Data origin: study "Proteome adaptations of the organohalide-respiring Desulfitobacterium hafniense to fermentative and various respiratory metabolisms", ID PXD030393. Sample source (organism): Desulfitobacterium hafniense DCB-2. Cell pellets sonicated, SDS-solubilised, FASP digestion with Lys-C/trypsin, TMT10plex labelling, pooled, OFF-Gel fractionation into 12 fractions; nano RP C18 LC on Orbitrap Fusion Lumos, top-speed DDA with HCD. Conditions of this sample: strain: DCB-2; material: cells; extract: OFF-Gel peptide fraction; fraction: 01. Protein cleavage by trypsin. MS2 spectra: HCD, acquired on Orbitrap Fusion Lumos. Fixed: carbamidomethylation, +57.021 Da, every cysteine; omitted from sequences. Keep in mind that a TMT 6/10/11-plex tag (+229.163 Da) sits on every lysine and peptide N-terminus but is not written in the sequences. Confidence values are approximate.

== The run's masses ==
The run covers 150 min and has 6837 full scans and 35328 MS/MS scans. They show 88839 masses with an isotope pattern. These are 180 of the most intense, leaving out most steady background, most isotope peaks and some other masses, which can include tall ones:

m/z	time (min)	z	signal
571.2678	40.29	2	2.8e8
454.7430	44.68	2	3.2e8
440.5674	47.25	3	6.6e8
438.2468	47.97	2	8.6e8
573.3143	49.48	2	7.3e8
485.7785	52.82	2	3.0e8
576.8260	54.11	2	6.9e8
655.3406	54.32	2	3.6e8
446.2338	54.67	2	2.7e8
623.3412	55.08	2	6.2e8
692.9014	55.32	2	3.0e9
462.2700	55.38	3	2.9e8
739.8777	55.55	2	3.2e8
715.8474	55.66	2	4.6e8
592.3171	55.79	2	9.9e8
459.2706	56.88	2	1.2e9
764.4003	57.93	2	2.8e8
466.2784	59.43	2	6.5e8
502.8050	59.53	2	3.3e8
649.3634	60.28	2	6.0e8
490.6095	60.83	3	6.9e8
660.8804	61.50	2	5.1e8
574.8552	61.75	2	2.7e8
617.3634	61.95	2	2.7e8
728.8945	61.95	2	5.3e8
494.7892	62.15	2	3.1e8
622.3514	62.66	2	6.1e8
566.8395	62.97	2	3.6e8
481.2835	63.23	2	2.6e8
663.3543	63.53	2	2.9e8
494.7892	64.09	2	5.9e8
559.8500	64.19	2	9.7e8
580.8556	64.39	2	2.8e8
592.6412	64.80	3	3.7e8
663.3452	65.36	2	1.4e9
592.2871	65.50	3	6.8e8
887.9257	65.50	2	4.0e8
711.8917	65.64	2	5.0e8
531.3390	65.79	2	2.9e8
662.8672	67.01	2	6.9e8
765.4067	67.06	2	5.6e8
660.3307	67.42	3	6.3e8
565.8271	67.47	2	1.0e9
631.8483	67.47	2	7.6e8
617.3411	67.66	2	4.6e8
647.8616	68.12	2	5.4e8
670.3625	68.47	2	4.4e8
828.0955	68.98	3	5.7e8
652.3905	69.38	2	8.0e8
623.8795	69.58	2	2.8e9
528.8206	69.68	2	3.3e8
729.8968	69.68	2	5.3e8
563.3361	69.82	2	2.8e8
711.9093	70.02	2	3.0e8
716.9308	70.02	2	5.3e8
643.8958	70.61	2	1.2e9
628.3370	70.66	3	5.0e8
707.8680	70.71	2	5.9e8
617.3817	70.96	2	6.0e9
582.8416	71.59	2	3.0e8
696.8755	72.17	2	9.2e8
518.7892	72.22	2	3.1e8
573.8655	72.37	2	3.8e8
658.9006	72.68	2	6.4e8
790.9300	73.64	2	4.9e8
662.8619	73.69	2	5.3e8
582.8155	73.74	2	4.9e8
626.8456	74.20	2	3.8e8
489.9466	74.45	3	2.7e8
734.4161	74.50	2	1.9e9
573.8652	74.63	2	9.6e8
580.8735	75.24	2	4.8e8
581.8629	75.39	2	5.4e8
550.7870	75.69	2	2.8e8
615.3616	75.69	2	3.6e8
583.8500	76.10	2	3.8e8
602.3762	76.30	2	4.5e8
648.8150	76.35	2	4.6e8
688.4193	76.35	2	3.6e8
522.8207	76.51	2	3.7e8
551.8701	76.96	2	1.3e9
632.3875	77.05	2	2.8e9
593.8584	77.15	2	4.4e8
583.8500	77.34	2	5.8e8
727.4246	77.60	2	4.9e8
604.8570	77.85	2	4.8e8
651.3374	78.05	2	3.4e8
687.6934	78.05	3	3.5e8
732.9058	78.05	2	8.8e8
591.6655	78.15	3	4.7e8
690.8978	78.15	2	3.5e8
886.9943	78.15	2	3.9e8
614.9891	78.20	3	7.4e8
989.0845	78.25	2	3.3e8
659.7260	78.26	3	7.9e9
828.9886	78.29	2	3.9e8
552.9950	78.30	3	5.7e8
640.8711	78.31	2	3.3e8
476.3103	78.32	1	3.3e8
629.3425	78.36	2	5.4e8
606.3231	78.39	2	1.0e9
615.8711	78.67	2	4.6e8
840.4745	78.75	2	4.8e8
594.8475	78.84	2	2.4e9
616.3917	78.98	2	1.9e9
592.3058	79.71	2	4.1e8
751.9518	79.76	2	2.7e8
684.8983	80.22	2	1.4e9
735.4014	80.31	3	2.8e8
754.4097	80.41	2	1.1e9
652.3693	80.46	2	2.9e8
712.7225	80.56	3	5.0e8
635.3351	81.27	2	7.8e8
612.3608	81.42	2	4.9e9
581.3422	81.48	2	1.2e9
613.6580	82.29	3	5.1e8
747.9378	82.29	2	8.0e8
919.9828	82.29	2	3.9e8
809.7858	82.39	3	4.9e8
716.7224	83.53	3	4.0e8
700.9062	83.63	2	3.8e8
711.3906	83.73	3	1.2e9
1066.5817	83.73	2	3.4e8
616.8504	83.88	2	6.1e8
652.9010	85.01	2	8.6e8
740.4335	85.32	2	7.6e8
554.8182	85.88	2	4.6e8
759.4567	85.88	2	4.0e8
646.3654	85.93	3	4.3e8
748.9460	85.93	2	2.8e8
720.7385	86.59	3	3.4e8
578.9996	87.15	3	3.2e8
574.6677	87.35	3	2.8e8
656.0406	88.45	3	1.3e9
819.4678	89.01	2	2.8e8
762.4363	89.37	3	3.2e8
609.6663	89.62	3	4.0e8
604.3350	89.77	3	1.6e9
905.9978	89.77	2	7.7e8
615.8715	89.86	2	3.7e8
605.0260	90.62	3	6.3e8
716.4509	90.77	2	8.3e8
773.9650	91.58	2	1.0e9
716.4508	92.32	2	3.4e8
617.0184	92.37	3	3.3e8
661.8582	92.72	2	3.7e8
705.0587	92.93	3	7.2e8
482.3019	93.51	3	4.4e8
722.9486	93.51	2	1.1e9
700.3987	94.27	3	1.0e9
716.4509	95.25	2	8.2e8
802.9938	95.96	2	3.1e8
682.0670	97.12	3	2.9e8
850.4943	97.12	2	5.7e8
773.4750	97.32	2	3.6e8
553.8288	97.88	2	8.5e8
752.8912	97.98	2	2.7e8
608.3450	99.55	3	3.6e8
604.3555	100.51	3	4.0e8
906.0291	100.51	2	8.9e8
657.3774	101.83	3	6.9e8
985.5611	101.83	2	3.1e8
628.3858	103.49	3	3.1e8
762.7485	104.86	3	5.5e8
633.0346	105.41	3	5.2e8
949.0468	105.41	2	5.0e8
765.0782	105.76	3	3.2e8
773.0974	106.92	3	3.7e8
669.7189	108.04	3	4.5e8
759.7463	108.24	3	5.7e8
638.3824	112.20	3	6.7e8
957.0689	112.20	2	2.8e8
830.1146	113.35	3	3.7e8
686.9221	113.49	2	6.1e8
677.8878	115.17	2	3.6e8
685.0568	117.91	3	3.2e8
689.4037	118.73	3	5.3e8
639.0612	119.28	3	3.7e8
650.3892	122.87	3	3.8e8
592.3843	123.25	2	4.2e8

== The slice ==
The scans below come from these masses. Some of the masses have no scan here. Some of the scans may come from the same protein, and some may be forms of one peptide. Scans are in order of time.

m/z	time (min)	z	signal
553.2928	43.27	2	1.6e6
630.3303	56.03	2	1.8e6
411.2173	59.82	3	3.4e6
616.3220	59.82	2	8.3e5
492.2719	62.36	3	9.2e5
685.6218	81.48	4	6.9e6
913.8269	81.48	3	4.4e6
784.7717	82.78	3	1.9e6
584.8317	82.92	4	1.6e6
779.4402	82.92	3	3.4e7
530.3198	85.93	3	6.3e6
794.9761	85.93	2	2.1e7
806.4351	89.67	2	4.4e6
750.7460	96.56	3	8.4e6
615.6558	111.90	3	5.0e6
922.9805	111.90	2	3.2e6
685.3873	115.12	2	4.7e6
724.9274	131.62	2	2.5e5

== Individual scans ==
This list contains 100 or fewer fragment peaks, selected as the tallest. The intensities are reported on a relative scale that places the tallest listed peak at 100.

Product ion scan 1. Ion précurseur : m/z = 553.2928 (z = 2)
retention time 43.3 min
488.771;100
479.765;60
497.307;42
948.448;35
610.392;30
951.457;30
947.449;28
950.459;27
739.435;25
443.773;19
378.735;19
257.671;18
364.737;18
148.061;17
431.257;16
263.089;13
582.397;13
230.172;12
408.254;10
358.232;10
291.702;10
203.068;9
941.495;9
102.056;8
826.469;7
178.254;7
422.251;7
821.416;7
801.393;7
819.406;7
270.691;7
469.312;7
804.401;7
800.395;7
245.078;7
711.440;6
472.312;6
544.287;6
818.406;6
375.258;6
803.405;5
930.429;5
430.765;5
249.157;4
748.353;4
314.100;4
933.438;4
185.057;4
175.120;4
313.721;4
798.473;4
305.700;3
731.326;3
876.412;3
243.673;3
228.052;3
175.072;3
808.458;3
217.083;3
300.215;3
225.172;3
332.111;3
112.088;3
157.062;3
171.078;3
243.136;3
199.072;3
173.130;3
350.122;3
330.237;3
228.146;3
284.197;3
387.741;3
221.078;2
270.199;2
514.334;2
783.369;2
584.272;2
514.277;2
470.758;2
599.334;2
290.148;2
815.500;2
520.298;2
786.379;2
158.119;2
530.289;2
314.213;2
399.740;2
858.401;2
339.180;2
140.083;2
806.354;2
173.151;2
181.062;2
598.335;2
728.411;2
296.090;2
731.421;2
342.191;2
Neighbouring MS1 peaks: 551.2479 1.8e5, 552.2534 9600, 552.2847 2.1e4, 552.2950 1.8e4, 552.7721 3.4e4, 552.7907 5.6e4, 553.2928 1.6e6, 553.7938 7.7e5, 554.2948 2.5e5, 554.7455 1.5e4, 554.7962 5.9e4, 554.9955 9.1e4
Best hit: QRIESDE
Assignment confidence: very likely, 95%
Ion assignments: 479.77 = b6++, 497.31 = b2-NH3, 610.39 = b3-NH3, 739.44 = b4-NH3, 378.74 = b4++, 148.06 = y1, 263.09 = y2, 230.17 = intact tag, 358.23 = b1, 941.50 = b6-NH3, 102.06 = imm(E), 826.47 = b5-NH3, 422.25 = b5++, 245.08 = y2-H2O, 544.29 = parent-H2O++, 748.35 = y6, 731.33 = y6-NH3, 332.11 = y3-H2O, 112.09 = imm(R-NH3), 350.12 = y3, 330.24 = a1, 514.33 = b2, 470.76 = b6-H2O++

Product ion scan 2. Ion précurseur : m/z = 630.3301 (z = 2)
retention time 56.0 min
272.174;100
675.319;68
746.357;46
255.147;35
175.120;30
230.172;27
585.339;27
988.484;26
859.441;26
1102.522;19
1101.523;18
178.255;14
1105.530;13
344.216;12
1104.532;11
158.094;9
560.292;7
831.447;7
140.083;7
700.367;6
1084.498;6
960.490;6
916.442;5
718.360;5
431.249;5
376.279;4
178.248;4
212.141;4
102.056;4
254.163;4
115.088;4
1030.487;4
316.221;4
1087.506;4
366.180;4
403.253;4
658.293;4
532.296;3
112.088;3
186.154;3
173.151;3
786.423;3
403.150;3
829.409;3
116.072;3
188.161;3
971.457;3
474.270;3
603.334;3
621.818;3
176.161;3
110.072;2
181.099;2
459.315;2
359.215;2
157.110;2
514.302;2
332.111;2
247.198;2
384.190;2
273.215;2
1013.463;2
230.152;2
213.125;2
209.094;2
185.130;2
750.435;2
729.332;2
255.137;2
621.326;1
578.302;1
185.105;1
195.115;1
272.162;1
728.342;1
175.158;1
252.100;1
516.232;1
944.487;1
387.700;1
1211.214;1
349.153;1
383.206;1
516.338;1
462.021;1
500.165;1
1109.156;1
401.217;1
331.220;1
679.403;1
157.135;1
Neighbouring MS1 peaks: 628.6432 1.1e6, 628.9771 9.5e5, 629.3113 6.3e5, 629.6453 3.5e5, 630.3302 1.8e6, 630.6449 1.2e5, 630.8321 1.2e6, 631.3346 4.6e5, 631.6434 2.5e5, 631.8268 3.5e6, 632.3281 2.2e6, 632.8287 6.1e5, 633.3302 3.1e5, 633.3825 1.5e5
Best hit: NSEDALEPR
Assignment confidence: near certain, 99%
Ion assignments: 272.17 = y2, 675.32 = b4, 746.36 = b5, 255.15 = y2-NH3, 175.12 = y1, 230.17 = intact tag, 585.34 = y5, 988.48 = b7, 859.44 = b6, 344.22 = b1, 158.09 = y1-NH3, 560.29 = b3, 831.45 = a6, 700.37 = y6, 960.49 = a7, 916.44 = y8, 718.36 = a5, 431.25 = b2, 102.06 = imm(E), 254.16 = y2-H2O, 316.22 = a1, 403.25 = a2, 658.29 = b4-NH3, 532.30 = a3, 112.09 = imm(R-NH3), 403.15 = int. SEDA, 829.41 = y7, 971.46 = b7-NH3, 621.82 = parent-NH3++, 157.11 = y1-H2O, 514.30 = y4, 332.11 = int. SED, 384.19 = y3-NH3, 185.13 = int. AL, 729.33 = b5-NH3, 621.33 = parent-H2O++, 728.34 = b5-H2O, 383.21 = y3-H2O, 401.22 = y3, 157.14 = int. AL-CO

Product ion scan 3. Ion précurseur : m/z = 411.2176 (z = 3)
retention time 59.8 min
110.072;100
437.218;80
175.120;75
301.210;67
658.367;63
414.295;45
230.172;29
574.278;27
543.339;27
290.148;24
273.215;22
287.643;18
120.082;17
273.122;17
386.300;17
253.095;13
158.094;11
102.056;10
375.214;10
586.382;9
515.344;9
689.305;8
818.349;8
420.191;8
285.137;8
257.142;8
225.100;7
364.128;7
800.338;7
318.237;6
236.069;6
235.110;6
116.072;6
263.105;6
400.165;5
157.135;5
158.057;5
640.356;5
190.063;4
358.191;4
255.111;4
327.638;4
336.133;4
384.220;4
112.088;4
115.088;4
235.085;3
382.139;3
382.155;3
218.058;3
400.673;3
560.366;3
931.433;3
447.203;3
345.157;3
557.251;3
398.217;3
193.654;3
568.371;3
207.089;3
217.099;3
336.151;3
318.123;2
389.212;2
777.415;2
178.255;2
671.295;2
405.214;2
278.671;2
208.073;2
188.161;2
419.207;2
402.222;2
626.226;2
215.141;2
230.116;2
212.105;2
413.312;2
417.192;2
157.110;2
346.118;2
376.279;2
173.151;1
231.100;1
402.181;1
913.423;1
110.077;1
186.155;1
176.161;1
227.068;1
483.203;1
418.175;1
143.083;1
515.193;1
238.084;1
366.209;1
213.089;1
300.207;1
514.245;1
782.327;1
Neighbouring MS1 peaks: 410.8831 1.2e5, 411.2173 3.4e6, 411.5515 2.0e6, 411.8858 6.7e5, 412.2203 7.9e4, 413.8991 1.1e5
Best hit: AIEDHFDR
Assignment confidence: near certain, 99%
Ion assignments: 110.07 = imm(H), 437.22 = y3, 175.12 = y1, 301.21 = b1, 658.37 = b4, 414.30 = b2, 230.17 = intact tag, 574.28 = y4, 543.34 = b3, 290.15 = y2, 273.22 = a1, 287.64 = y4++, 120.08 = imm(F), 273.12 = y2-NH3, 386.30 = a2, 253.10 = int. DH, 158.09 = y1-NH3, 102.06 = imm(E), 515.34 = a3, 689.31 = y5, 818.35 = y6, 420.19 = y3-NH3, 285.14 = int. HF, 257.14 = int. HF-CO, 225.10 = int. DH-CO, 364.13 = int. EDH-H2O, 800.34 = y6-H2O, 235.11 = int. FD-CO, 263.11 = int. FD, 400.17 = int. DHF, 640.36 = b4-H2O, 112.09 = imm(R-NH3), 382.14 = int. EDH, 400.67 = y6-H2O++, 931.43 = y7, 345.16 = y5++, 557.25 = y4-NH3, 398.22 = b5++, 336.15 = y5-H2O++, 389.21 = b5-H2O++, 777.42 = b5-H2O, 671.30 = y5-H2O, 405.21 = parent-H2O+++, 419.21 = y3-H2O, 157.11 = y1-H2O, 913.42 = y7-H2O, 515.19 = int. DHFD

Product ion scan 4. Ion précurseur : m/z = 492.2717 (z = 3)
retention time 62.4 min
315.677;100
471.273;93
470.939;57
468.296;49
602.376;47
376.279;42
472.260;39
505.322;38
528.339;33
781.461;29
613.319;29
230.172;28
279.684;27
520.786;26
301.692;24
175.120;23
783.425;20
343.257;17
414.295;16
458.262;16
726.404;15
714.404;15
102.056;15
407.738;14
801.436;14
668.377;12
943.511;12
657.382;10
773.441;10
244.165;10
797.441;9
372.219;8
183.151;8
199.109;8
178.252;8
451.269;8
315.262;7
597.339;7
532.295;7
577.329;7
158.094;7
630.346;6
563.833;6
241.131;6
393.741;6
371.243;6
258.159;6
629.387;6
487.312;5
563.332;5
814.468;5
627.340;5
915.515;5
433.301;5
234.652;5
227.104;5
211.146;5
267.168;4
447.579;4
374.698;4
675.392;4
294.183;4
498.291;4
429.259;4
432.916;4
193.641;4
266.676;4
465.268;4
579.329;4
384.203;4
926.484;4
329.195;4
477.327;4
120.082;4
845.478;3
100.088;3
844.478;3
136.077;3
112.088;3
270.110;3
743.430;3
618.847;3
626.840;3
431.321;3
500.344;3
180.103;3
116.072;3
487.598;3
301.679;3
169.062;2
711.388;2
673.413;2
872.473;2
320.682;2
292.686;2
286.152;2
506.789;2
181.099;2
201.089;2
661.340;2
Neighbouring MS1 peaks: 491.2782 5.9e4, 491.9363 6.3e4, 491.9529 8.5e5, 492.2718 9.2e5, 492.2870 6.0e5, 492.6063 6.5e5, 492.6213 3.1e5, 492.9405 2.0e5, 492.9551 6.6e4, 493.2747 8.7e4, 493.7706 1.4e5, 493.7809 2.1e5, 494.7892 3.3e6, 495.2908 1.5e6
Best hit: REDLAEPLM[Oxidation]R
Assignment confidence: near certain, 99%
Ion assignments: 315.68 = b3++, 471.27 = parent-CH4SO+++ isotope, 470.94 = parent-CH4SO+++, 468.30 = y4-CH4SO, 472.26 = b6++, 781.46 = y7-CH4SO, 613.32 = b3-NH3, 230.17 = intact tag, 520.79 = b7++, 175.12 = y1, 726.40 = b4-NH3, 102.06 = imm(E), 407.74 = b5++, 668.38 = y6-CH4SO, 943.51 = b6, 797.44 = b5-NH3, 372.22 = b4++, 597.34 = y5-CH4SO, 532.30 = y4, 577.33 = b8++, 158.09 = y1-NH3, 630.35 = b3, 371.24 = y3-CH4SO, 258.16 = y2-CH4SO, 814.47 = b5, 915.52 = a6, 498.29 = b2-NH3, 193.64 = b1++, 926.48 = b6-NH3, 112.09 = imm(R-NH3), 743.43 = b4, 661.34 = y5

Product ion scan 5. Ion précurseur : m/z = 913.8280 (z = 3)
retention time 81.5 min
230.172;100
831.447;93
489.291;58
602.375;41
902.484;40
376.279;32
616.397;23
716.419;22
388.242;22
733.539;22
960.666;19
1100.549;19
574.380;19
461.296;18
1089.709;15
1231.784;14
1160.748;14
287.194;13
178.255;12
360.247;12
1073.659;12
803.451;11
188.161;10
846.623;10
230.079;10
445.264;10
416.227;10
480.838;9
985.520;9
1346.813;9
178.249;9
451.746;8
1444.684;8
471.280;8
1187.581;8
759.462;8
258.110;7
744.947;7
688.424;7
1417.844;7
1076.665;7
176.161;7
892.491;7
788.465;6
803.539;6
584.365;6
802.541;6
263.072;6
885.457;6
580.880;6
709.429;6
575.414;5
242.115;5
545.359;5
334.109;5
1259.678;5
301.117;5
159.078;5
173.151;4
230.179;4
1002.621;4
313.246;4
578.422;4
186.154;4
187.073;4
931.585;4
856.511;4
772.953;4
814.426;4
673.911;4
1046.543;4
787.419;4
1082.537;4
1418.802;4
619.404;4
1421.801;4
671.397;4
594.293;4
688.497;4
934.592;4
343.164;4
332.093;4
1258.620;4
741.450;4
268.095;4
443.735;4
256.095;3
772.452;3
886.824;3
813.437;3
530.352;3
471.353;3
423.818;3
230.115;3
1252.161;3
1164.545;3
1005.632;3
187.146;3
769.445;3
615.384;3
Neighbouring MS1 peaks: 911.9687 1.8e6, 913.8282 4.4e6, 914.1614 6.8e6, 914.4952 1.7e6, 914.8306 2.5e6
Best hit: GTTINDAM[Oxidation]DSAADAAENLKK
Assignment confidence: near certain, 99%
Ion assignments: 230.17 = intact tag, 831.45 = b6, 489.29 = b3, 602.38 = b4, 902.48 = b7, 376.28 = y1, 616.40 = y7++, 716.42 = b5, 388.24 = b2, 733.54 = y2, 960.67 = y4, 1100.55 = b9-CH4SO, 574.38 = a4, 461.30 = a3, 1089.71 = y5, 1231.78 = y7, 1160.75 = y6, 287.19 = b1, 360.25 = a2, 803.45 = a6, 846.62 = y3, 230.08 = int. ND, 480.84 = y4++, 985.52 = b8-CH4SO, 1346.81 = y8, 1444.68 = b13-CH4SO, 471.28 = b3-H2O, 1187.58 = b10-CH4SO, 258.11 = int. AAD, 744.95 = y10++, 688.42 = a5, 1417.84 = y9, 892.49 = parent-CH4SO+++, 788.47 = y11++, 584.37 = b4-H2O, 263.07 = int. M[Oxidation]D, 885.46 = b7-NH3, 580.88 = y6++, 709.43 = y9++, 545.36 = y5++, 334.11 = int. DAM[Oxidation], 301.12 = int. NDA, 159.08 = int. SA, 187.07 = int. DA, 814.43 = b6-NH3, 673.91 = y8++, 343.16 = int. IND, 1258.62 = b11-CH4SO, 813.44 = b6-H2O, 471.35 = int. LK, 423.82 = y3++, 230.12 = int. SAA, 1164.55 = b9

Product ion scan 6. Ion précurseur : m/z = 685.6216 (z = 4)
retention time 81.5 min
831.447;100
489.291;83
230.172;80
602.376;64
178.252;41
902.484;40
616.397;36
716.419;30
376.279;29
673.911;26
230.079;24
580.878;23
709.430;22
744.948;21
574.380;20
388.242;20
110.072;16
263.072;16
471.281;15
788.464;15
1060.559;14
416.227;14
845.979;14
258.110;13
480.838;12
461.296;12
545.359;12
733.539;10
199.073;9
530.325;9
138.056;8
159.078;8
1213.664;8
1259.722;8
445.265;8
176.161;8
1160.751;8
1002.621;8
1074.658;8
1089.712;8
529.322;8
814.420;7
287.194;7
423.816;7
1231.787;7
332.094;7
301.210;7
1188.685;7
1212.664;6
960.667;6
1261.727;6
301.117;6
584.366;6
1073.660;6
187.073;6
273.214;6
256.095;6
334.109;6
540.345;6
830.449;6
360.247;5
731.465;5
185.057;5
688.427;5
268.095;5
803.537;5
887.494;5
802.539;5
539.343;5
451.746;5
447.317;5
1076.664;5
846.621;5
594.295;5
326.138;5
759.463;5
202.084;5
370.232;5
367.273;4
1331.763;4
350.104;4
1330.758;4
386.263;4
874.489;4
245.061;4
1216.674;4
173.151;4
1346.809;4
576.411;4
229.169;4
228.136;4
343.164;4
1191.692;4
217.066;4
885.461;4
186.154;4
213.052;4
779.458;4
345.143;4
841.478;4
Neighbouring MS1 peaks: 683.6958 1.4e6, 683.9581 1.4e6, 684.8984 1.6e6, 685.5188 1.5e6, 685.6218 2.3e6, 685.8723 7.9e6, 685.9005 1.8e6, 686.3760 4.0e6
Same neutral mass as scan 5, in a different charge state and at about the same time. Recurring here: scan 5's y6++, y7, y7++, y8, y8++, y9++, y10++ and y11++.
Best hit: GTTINDAM[Oxidation]DSAADAAENLKK
Assignment confidence: near certain, 99%
Ion assignments: 831.45 = b6, 489.29 = b3, 230.17 = intact tag, 602.38 = b4, 902.48 = b7, 616.40 = y7++, 716.42 = b5, 376.28 = y1, 673.91 = y8++, 230.08 = int. ND, 580.88 = y6++, 709.43 = y9++, 744.95 = y10++, 574.38 = a4, 388.24 = b2, 263.07 = int. M[Oxidation]D, 471.28 = b3-H2O, 788.46 = y11++, 845.98 = y12++, 258.11 = int. AAD, 480.84 = y4++, 461.30 = a3, 545.36 = y5++, 733.54 = y2, 159.08 = int. SA, 1160.75 = y6, 1089.71 = y5, 814.42 = b6-NH3, 287.19 = b1, 423.82 = y3++, 1231.79 = y7, 332.09 = int. M[Oxidation]DS-H2O, 960.67 = y4, 301.12 = int. NDA, 584.37 = b4-H2O, 187.07 = int. DA, 334.11 = int. DAM[Oxidation], 360.25 = a2, 688.43 = a5, 846.62 = y3, 202.08 = int. ND-CO, 370.23 = b2-H2O, 367.27 = y2++, 350.10 = int. M[Oxidation]DS, 874.49 = a7, 1346.81 = y8, 228.14 = int. IN, 343.16 = int. IND, 885.46 = b7-NH3, 779.46 = y11-H2O++, 345.14 = int. DSAA

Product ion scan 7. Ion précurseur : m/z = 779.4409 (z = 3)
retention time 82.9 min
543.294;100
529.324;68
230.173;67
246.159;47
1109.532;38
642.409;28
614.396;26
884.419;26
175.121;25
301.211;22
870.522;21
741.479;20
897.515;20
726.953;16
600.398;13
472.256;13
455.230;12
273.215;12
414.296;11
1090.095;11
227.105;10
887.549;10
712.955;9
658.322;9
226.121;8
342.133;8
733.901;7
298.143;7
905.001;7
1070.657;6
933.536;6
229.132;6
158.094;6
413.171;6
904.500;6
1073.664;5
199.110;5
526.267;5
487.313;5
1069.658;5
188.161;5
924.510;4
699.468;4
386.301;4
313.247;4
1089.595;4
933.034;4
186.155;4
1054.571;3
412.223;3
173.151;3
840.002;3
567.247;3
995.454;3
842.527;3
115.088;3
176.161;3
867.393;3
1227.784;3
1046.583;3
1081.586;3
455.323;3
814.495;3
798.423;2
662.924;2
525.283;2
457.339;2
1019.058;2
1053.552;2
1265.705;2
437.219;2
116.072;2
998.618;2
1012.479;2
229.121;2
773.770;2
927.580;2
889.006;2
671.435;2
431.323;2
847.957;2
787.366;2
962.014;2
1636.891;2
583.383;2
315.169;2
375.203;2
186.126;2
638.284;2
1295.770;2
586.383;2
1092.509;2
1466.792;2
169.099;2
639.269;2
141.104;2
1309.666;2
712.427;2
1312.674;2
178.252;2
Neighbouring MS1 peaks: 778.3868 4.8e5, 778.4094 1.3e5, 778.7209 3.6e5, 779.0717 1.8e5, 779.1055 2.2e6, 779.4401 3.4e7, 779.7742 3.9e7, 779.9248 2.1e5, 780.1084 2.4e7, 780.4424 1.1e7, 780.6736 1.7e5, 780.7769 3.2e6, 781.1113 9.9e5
Best hit: ALDLVEKPQPEDAPEAR
Assignment confidence: near certain, 99%
Ion assignments: 543.29 = y5, 529.32 = b3, 230.17 = intact tag, 246.16 = y2, 1109.53 = y10, 642.41 = b4, 614.40 = b7++, 884.42 = y8, 175.12 = y1, 301.21 = b1, 870.52 = b6, 741.48 = b5, 897.52 = b12++, 726.95 = b9++, 472.26 = y4, 455.23 = y4-NH3, 273.22 = a1, 414.30 = b2, 227.11 = int. PE, 658.32 = y6, 226.12 = int. PQ, 342.13 = int. PED, 733.90 = y11++, 298.14 = int. APE, 905.00 = y14++ isotope, 933.54 = b13++ isotope, 229.13 = y2-NH3, 158.09 = y1-NH3, 413.17 = int. PEDA, 904.50 = y14++, 199.11 = int. PE-CO, 526.27 = y5-NH3, 487.31 = int. EK, 699.47 = int. LVEK, 386.30 = a2, 933.03 = b13++, 840.00 = b11++, 567.25 = int. PQPED, 995.45 = y9-NH3, 842.53 = a6, 867.39 = y8-NH3, 1227.78 = b7, 455.32 = int. KP, 798.42 = y12++, 662.92 = b8++, 525.28 = y5-H2O, 1012.48 = y9, 229.12 = int. LD, 773.77 = parent-NH3+++, 889.01 = b12-NH3++, 847.96 = y13++, 787.37 = y7, 962.01 = y15++, 583.38 = int. KPQ, 375.20 = y3, 638.28 = int. PQPEDA, 586.38 = int. VEK, 1092.51 = y10-NH3, 1466.79 = y11, 169.10 = int. AP, 639.27 = int. PEDAPE, 141.10 = int. AP-CO, 712.43 = int. EKPQ

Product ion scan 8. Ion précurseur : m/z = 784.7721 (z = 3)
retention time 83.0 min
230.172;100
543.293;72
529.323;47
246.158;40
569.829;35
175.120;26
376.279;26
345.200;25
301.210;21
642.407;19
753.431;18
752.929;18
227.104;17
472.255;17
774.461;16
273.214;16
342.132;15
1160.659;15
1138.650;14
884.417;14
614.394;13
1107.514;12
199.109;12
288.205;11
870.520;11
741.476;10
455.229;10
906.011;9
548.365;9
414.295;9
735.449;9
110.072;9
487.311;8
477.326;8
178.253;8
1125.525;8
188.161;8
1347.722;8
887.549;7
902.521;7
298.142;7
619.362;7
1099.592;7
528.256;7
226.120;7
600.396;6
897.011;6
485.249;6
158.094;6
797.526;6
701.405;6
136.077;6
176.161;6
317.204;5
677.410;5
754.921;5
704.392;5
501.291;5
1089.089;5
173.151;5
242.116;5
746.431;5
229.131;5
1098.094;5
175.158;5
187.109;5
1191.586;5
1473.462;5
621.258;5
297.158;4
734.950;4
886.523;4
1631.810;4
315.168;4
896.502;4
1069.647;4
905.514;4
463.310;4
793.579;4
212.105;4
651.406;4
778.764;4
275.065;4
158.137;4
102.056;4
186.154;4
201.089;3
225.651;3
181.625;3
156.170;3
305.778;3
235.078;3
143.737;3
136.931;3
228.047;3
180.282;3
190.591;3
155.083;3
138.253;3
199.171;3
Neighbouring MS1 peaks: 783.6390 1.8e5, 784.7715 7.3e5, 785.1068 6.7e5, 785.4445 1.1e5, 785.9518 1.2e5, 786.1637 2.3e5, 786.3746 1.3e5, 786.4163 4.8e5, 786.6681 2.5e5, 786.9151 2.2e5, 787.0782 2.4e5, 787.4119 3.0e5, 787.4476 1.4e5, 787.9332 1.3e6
Against scan 7, this peptide measures about 15.99 Da heavier. Shared peaks include scan 7's b5, b6, b7++, y1, y2, y4, y5 and y8. Moved by the same mass, divided by the ion's charge: that scan's b9++ to 734.95, b12++ to 905.51, y10 to 1125.53.
Best hit: ALDLVEKP[Oxidation]QPEDAPEAR
Assignment confidence: likely, 75%
Ion assignments: 230.17 = intact tag, 543.29 = y5, 529.32 = b3, 246.16 = y2, 175.12 = y1, 301.21 = b1, 642.41 = b4, 472.26 = y4, 273.21 = a1, 342.13 = int. PED, 884.42 = y8, 614.39 = b7++, 1107.51 = y10-H2O, 870.52 = b6, 741.48 = b5, 455.23 = y4-NH3, 414.30 = b2, 1125.53 = y10, 298.14 = int. APE, 897.01 = b12-H2O++ isotope, 158.09 = y1-NH3, 229.13 = y2-NH3, 734.95 = b9++, 896.50 = b12-H2O++, 905.51 = b12++, 778.76 = parent-H2O+++, 102.06 = imm(E)

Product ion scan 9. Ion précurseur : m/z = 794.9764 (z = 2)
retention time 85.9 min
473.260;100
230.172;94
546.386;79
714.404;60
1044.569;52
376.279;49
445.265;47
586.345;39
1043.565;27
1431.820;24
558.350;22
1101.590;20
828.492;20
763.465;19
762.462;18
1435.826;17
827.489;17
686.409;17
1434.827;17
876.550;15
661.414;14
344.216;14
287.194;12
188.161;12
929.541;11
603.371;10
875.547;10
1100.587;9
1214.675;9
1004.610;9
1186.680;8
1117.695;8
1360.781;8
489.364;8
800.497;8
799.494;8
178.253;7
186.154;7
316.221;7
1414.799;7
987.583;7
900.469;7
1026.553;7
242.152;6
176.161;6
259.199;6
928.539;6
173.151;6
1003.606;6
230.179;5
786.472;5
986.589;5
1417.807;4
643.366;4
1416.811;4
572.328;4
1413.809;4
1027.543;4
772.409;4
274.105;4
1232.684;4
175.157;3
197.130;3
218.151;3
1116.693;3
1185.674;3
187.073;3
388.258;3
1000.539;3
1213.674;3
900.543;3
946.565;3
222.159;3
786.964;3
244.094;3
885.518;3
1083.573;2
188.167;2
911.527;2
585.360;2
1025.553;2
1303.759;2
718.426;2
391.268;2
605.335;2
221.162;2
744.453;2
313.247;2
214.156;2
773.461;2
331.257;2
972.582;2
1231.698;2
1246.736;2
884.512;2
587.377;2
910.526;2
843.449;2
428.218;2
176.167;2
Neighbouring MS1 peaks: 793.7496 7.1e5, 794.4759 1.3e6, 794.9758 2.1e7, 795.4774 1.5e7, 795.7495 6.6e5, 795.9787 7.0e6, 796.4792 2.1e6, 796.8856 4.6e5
Best hit: GGEIQLTDGLK
Assignment confidence: near certain, 99%
Ion assignments: 473.26 = b3, 230.17 = intact tag, 546.39 = y3, 714.40 = b5, 376.28 = y1, 445.27 = a3, 586.35 = b4, 1043.57 = b8, 558.35 = a4, 762.46 = y5, 827.49 = b6, 686.41 = a5, 661.41 = y4, 344.22 = b2, 287.19 = b1, 875.55 = y6, 1100.59 = b9, 489.36 = y2, 800.50 = a6 isotope, 799.49 = a6, 316.22 = a2, 242.15 = int. IQ, 259.20 = a1, 928.54 = b7, 1003.61 = y7, 986.59 = y7-NH3, 643.37 = y10-NH3++, 274.11 = int. TDG, 1116.69 = y8, 1185.67 = a10, 187.07 = int. GE, 1213.67 = b10, 900.54 = a7, 1025.55 = b8-H2O, 744.45 = y5-H2O, 214.16 = int. IQ-CO, 910.53 = b7-H2O, 428.22 = int. GEIQ

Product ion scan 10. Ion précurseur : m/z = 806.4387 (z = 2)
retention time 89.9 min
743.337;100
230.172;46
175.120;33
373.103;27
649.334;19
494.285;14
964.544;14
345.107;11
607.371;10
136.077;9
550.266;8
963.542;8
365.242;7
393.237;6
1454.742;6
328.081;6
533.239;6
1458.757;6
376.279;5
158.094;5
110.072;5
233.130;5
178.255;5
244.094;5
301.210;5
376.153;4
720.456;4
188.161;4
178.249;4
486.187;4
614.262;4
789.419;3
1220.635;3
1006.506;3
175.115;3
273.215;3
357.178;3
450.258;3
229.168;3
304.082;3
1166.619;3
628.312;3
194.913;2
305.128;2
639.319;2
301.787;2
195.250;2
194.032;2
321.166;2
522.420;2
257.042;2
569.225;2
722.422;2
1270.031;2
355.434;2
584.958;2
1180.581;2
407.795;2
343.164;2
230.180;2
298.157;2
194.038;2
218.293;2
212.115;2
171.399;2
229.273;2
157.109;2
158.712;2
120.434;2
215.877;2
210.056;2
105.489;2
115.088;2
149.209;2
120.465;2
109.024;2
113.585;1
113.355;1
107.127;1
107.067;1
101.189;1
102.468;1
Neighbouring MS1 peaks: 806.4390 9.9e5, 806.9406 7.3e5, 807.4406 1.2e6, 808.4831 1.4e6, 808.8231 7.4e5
Best hit: YTIIQDVPYDR
Assignment confidence: near certain, 99%
Ion assignments: 230.17 = intact tag, 175.12 = y1, 649.33 = y5, 494.29 = b2, 607.37 = b3, 136.08 = imm(Y), 550.27 = y4, 963.54 = b6, 365.24 = a1, 393.24 = b1, 533.24 = y4-NH3, 158.09 = y1-NH3, 376.15 = int. PYD, 720.46 = b4, 357.18 = int. IQD, 343.16 = int. QDV, 157.11 = y1-H2O

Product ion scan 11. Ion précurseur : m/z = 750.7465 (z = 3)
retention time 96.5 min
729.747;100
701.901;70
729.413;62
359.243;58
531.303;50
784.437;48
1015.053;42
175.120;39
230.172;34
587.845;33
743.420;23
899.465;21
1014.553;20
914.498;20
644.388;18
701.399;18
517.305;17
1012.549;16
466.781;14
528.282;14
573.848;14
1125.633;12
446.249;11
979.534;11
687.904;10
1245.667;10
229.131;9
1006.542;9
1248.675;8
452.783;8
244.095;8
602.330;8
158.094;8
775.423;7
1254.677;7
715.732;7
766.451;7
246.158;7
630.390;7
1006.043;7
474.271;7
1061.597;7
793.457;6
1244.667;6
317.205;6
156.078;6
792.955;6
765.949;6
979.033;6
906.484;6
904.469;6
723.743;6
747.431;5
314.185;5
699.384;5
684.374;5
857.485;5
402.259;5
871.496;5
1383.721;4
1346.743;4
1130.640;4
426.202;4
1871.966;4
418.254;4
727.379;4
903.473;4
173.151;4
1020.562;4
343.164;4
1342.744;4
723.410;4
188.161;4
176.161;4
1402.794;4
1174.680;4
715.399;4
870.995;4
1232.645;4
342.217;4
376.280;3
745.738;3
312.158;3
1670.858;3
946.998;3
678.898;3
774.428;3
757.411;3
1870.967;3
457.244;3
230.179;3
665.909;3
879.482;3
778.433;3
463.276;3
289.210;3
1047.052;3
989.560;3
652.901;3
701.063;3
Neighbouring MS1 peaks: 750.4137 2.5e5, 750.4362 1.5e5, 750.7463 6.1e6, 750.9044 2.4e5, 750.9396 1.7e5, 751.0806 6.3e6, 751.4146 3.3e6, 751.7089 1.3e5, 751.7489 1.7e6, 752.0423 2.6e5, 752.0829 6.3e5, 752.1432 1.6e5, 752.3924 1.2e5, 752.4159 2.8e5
Best hit: SEKEELLDM[Oxidation]VQDIAR
Assignment confidence: near certain, 99%
Ion assignments: 729.75 = parent-CH4SO+++ isotope, 701.90 = b8++, 729.41 = parent-CH4SO+++, 359.24 = y3, 531.30 = b5++, 784.44 = y7-CH4SO, 175.12 = y1, 230.17 = intact tag, 587.85 = b6++, 899.47 = y8-CH4SO, 644.39 = b7++, 701.40 = y6, 1012.55 = y9-CH4SO, 466.78 = b4++, 1125.63 = y10-CH4SO, 446.25 = b2, 229.13 = y2-NH3, 602.33 = y5, 158.09 = y1-NH3, 775.42 = b9++, 1254.68 = y11-CH4SO, 246.16 = y2, 474.27 = y4, 1061.60 = b5, 317.21 = b1, 684.37 = y6-NH3, 402.26 = b3++, 1383.72 = y12-CH4SO, 418.25 = a2, 343.16 = int. VQD, 1402.79 = b8, 1174.68 = b6, 342.22 = y3-NH3, 457.24 = y4-NH3, 289.21 = a1

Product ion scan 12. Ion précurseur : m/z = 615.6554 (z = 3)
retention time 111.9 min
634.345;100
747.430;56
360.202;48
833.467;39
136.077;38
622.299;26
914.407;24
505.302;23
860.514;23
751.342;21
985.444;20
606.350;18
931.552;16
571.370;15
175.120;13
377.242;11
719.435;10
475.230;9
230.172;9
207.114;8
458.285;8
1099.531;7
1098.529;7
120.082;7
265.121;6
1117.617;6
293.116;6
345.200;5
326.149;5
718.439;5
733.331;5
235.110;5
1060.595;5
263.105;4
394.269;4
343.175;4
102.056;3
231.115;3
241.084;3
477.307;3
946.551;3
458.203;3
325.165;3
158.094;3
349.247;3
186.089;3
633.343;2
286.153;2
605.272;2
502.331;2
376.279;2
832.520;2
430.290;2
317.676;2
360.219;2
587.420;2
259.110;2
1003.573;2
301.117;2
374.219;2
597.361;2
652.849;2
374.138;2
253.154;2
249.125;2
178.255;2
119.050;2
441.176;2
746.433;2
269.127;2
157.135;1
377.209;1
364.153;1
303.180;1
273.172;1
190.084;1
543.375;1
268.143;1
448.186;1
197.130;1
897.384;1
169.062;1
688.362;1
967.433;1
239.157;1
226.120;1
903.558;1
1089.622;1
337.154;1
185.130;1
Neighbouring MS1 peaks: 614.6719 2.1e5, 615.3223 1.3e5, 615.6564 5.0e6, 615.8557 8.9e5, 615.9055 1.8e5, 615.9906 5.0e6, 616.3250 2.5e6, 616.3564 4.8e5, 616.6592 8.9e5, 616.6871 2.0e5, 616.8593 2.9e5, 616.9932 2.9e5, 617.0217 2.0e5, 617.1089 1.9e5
Best hit: FQEILAYEFDGQR
Assignment confidence: near certain, 99%
Ion assignments: 634.35 = b3, 747.43 = b4, 360.20 = y3, 136.08 = imm(Y), 622.30 = y5, 914.41 = y7, 505.30 = b2, 860.51 = b5, 751.34 = y6, 985.44 = y8, 606.35 = a3, 931.55 = b6, 175.12 = y1, 377.24 = b1, 719.44 = a4, 475.23 = y4, 230.17 = intact tag, 207.11 = int. AY-CO, 1099.53 = y9 isotope, 1098.53 = y9, 120.08 = imm(F), 265.12 = int. YE-CO, 293.12 = int. YE, 733.33 = y6-H2O, 235.11 = int. AY, 263.11 = int. FD, 343.18 = y3-NH3, 102.06 = imm(E), 477.31 = a2, 458.20 = y4-NH3, 158.09 = y1-NH3, 349.25 = a1, 186.09 = int. GQ, 286.15 = y2-NH3, 605.27 = y5-NH3, 832.52 = a5, 301.12 = int. DGQ, 157.14 = int. LA-CO, 364.15 = int. AYE, 303.18 = y2, 448.19 = int. FDGQ, 897.38 = y7-NH3, 967.43 = y8-H2O, 903.56 = a6, 185.13 = int. LA

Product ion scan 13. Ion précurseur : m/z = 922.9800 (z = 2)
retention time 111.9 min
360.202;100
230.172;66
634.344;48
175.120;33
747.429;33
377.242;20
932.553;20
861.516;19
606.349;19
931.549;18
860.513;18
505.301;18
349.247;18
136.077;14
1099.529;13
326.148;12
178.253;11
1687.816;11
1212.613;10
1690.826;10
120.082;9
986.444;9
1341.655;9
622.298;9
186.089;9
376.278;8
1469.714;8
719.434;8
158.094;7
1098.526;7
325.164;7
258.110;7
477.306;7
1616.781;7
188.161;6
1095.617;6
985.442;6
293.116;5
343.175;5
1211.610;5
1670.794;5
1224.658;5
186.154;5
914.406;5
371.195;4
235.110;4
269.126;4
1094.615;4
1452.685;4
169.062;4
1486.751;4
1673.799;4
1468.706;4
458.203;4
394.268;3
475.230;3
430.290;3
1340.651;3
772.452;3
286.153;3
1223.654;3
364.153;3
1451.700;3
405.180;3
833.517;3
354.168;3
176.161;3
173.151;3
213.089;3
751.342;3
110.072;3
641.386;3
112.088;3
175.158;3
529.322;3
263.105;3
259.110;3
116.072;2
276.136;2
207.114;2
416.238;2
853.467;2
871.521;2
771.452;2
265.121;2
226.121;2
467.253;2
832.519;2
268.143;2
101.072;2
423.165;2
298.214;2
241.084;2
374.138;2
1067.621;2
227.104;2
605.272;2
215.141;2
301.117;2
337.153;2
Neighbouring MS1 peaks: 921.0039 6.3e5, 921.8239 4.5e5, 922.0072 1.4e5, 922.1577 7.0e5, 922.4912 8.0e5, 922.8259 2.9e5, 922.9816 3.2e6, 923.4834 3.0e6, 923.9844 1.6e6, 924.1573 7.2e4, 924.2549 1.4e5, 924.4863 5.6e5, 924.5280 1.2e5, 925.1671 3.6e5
Same neutral mass as scan 12, in a different charge state and at about the same time. Shared peaks include scan 12's y1, y3, y4, y5, y6, y7, y8 and y9.
Best hit: FQEILAYEFDGQR
Assignment confidence: near certain, 99%
Ion assignments: 360.20 = y3, 230.17 = intact tag, 634.34 = b3, 175.12 = y1, 747.43 = b4, 377.24 = b1, 932.55 = b6 isotope, 861.52 = b5 isotope, 606.35 = a3, 931.55 = b6, 860.51 = b5, 505.30 = b2, 349.25 = a1, 136.08 = imm(Y), 120.08 = imm(F), 622.30 = y5, 186.09 = int. GQ, 719.43 = a4, 158.09 = y1-NH3, 1098.53 = y9, 258.11 = int. QE, 477.31 = a2, 985.44 = y8, 293.12 = int. YE, 343.18 = y3-NH3, 1211.61 = y10, 914.41 = y7, 371.20 = int. QEI, 235.11 = int. AY, 1094.62 = b7, 1468.71 = y12, 458.20 = y4-NH3, 475.23 = y4, 1340.65 = y11, 286.15 = y2-NH3, 1223.65 = b8, 364.15 = int. AYE, 1451.70 = y12-NH3, 751.34 = y6, 112.09 = imm(R-NH3), 263.11 = int. FD, 207.11 = int. AY-CO, 265.12 = int. YE-CO, 832.52 = a5, 101.07 = imm(Q), 298.21 = int. ILA, 605.27 = y5-NH3, 301.12 = int. DGQ

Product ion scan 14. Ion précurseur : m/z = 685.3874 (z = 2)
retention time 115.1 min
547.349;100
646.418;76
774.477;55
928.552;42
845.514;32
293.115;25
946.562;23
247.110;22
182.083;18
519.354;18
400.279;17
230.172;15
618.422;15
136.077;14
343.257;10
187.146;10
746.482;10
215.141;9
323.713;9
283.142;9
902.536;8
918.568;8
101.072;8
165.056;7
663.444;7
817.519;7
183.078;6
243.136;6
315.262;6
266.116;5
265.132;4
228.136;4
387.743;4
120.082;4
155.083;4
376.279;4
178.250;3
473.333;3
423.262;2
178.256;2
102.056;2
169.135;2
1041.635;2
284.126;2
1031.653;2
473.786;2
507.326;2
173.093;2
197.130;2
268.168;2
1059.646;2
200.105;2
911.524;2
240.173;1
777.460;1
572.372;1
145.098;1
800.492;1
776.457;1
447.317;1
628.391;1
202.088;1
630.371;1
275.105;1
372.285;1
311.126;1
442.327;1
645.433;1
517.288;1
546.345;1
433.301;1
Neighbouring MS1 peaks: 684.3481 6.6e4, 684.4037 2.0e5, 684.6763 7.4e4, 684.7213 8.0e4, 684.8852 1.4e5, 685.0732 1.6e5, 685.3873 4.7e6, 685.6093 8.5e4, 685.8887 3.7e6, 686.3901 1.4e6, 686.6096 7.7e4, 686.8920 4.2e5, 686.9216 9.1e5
Best hit: LGFVQATIEY
Assignment confidence: near certain, 99%
Ion assignments: 547.35 = b3, 646.42 = b4, 774.48 = b5, 928.55 = b7-H2O, 845.51 = b6, 293.12 = y2-H2O, 946.56 = b7, 182.08 = y1, 519.35 = a3, 400.28 = b2, 230.17 = intact tag, 618.42 = a4, 136.08 = imm(Y), 343.26 = b1, 187.15 = int. TI-CO, 746.48 = a5, 215.14 = int. TI, 918.57 = a7, 101.07 = imm(Q), 817.52 = a6, 243.14 = int. IE, 315.26 = a1, 228.14 = int. VQ, 120.08 = imm(F), 155.08 = int. AT-H2O, 102.06 = imm(E), 1041.64 = b8-H2O, 1031.65 = a8, 173.09 = int. AT, 197.13 = int. TI-H2O, 1059.65 = b8, 200.11 = int. QA, 145.10 = int. AT-CO, 372.29 = a2, 311.13 = y2

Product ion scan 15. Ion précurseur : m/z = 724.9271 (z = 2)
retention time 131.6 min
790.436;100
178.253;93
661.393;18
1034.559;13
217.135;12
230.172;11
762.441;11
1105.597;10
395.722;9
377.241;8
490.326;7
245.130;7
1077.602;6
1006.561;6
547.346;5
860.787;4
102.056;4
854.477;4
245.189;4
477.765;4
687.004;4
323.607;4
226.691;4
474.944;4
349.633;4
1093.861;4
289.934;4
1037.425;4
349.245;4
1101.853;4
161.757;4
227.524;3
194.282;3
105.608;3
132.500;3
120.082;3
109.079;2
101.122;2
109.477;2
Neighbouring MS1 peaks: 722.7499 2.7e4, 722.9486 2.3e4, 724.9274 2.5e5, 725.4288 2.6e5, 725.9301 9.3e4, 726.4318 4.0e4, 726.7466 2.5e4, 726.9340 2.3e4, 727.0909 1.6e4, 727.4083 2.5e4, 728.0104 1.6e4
Best hit: FIGNEPFAVLL
Assignment confidence: near certain, 99%
Ion assignments: 790.44 = b5, 661.39 = b4, 1034.56 = b7, 217.14 = int. PF-CO, 230.17 = intact tag, 762.44 = a5, 1105.60 = b8, 377.24 = b1, 490.33 = b2, 245.13 = int. PF, 1077.60 = a8, 1006.56 = a7, 547.35 = b3, 102.06 = imm(E), 245.19 = y2, 349.25 = a1, 120.08 = imm(F)

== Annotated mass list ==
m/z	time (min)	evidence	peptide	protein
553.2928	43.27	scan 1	QRIESDE	UTP--glucose-1-phosphate uridylyltransferase (B8FWL7)
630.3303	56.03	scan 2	NSEDALEPR	Carbamoyltransferase (B8FQW6)
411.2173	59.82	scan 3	AIEDHFDR	UTP--glucose-1-phosphate uridylyltransferase (B8FWL7)
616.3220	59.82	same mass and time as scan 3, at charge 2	AIEDHFDR	UTP--glucose-1-phosphate uridylyltransferase (B8FWL7)
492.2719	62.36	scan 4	REDLAEPLM[Oxidation]R	UTP--glucose-1-phosphate uridylyltransferase (B8FWL7)
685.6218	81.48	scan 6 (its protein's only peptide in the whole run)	GTTINDAM[Oxidation]DSAADAAENLKK	Ubiquitin-associated-domain-containing protein (B8FSQ4) (rests on one peptide)
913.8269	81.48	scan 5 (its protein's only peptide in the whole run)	GTTINDAM[Oxidation]DSAADAAENLKK	Ubiquitin-associated-domain-containing protein (B8FSQ4) (rests on one peptide)
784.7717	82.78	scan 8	ALDLVEKP[Oxidation]QPEDAPEAR (uncertain)	UTP--glucose-1-phosphate uridylyltransferase (B8FWL7), if the peptide is right
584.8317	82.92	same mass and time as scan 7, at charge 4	ALDLVEKPQPEDAPEAR	UTP--glucose-1-phosphate uridylyltransferase (B8FWL7)
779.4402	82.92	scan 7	ALDLVEKPQPEDAPEAR	UTP--glucose-1-phosphate uridylyltransferase (B8FWL7)
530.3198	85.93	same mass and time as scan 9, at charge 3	GGEIQLTDGLK	UTP--glucose-1-phosphate uridylyltransferase (B8FWL7)
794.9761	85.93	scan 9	GGEIQLTDGLK	UTP--glucose-1-phosphate uridylyltransferase (B8FWL7)
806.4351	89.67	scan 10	YTIIQDVPYDR	Carbamoyltransferase (B8FQW6)
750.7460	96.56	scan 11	SEKEELLDM[Oxidation]VQDIAR	UTP--glucose-1-phosphate uridylyltransferase (B8FWL7)
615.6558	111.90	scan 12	FQEILAYEFDGQR	UTP--glucose-1-phosphate uridylyltransferase (B8FWL7)
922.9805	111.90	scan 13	FQEILAYEFDGQR	UTP--glucose-1-phosphate uridylyltransferase (B8FWL7)
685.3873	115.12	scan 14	LGFVQATIEY	UTP--glucose-1-phosphate uridylyltransferase (B8FWL7)
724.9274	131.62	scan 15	FIGNEPFAVLL	UTP--glucose-1-phosphate uridylyltransferase (B8FWL7)

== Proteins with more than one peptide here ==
- Scans 1, 3, 4, 7, 9, 11, 12, 13, 14 and 15: 9 peptides of UTP--glucose-1-phosphate uridylyltransferase (Dhaf_4514, B8FWL7). These scans cover residues 65-72, 83-97, 122-132, 187-203, 228-238, 243-255, 262-271, 275-284 and 288-294 of its 294 residues. Scan 8 may belong here too.
- Scans 2 and 10: 2 peptides of Carbamoyltransferase (Dhaf_3636, B8FQW6). These scans cover residues 135-145 and 635-643 of its 758 residues.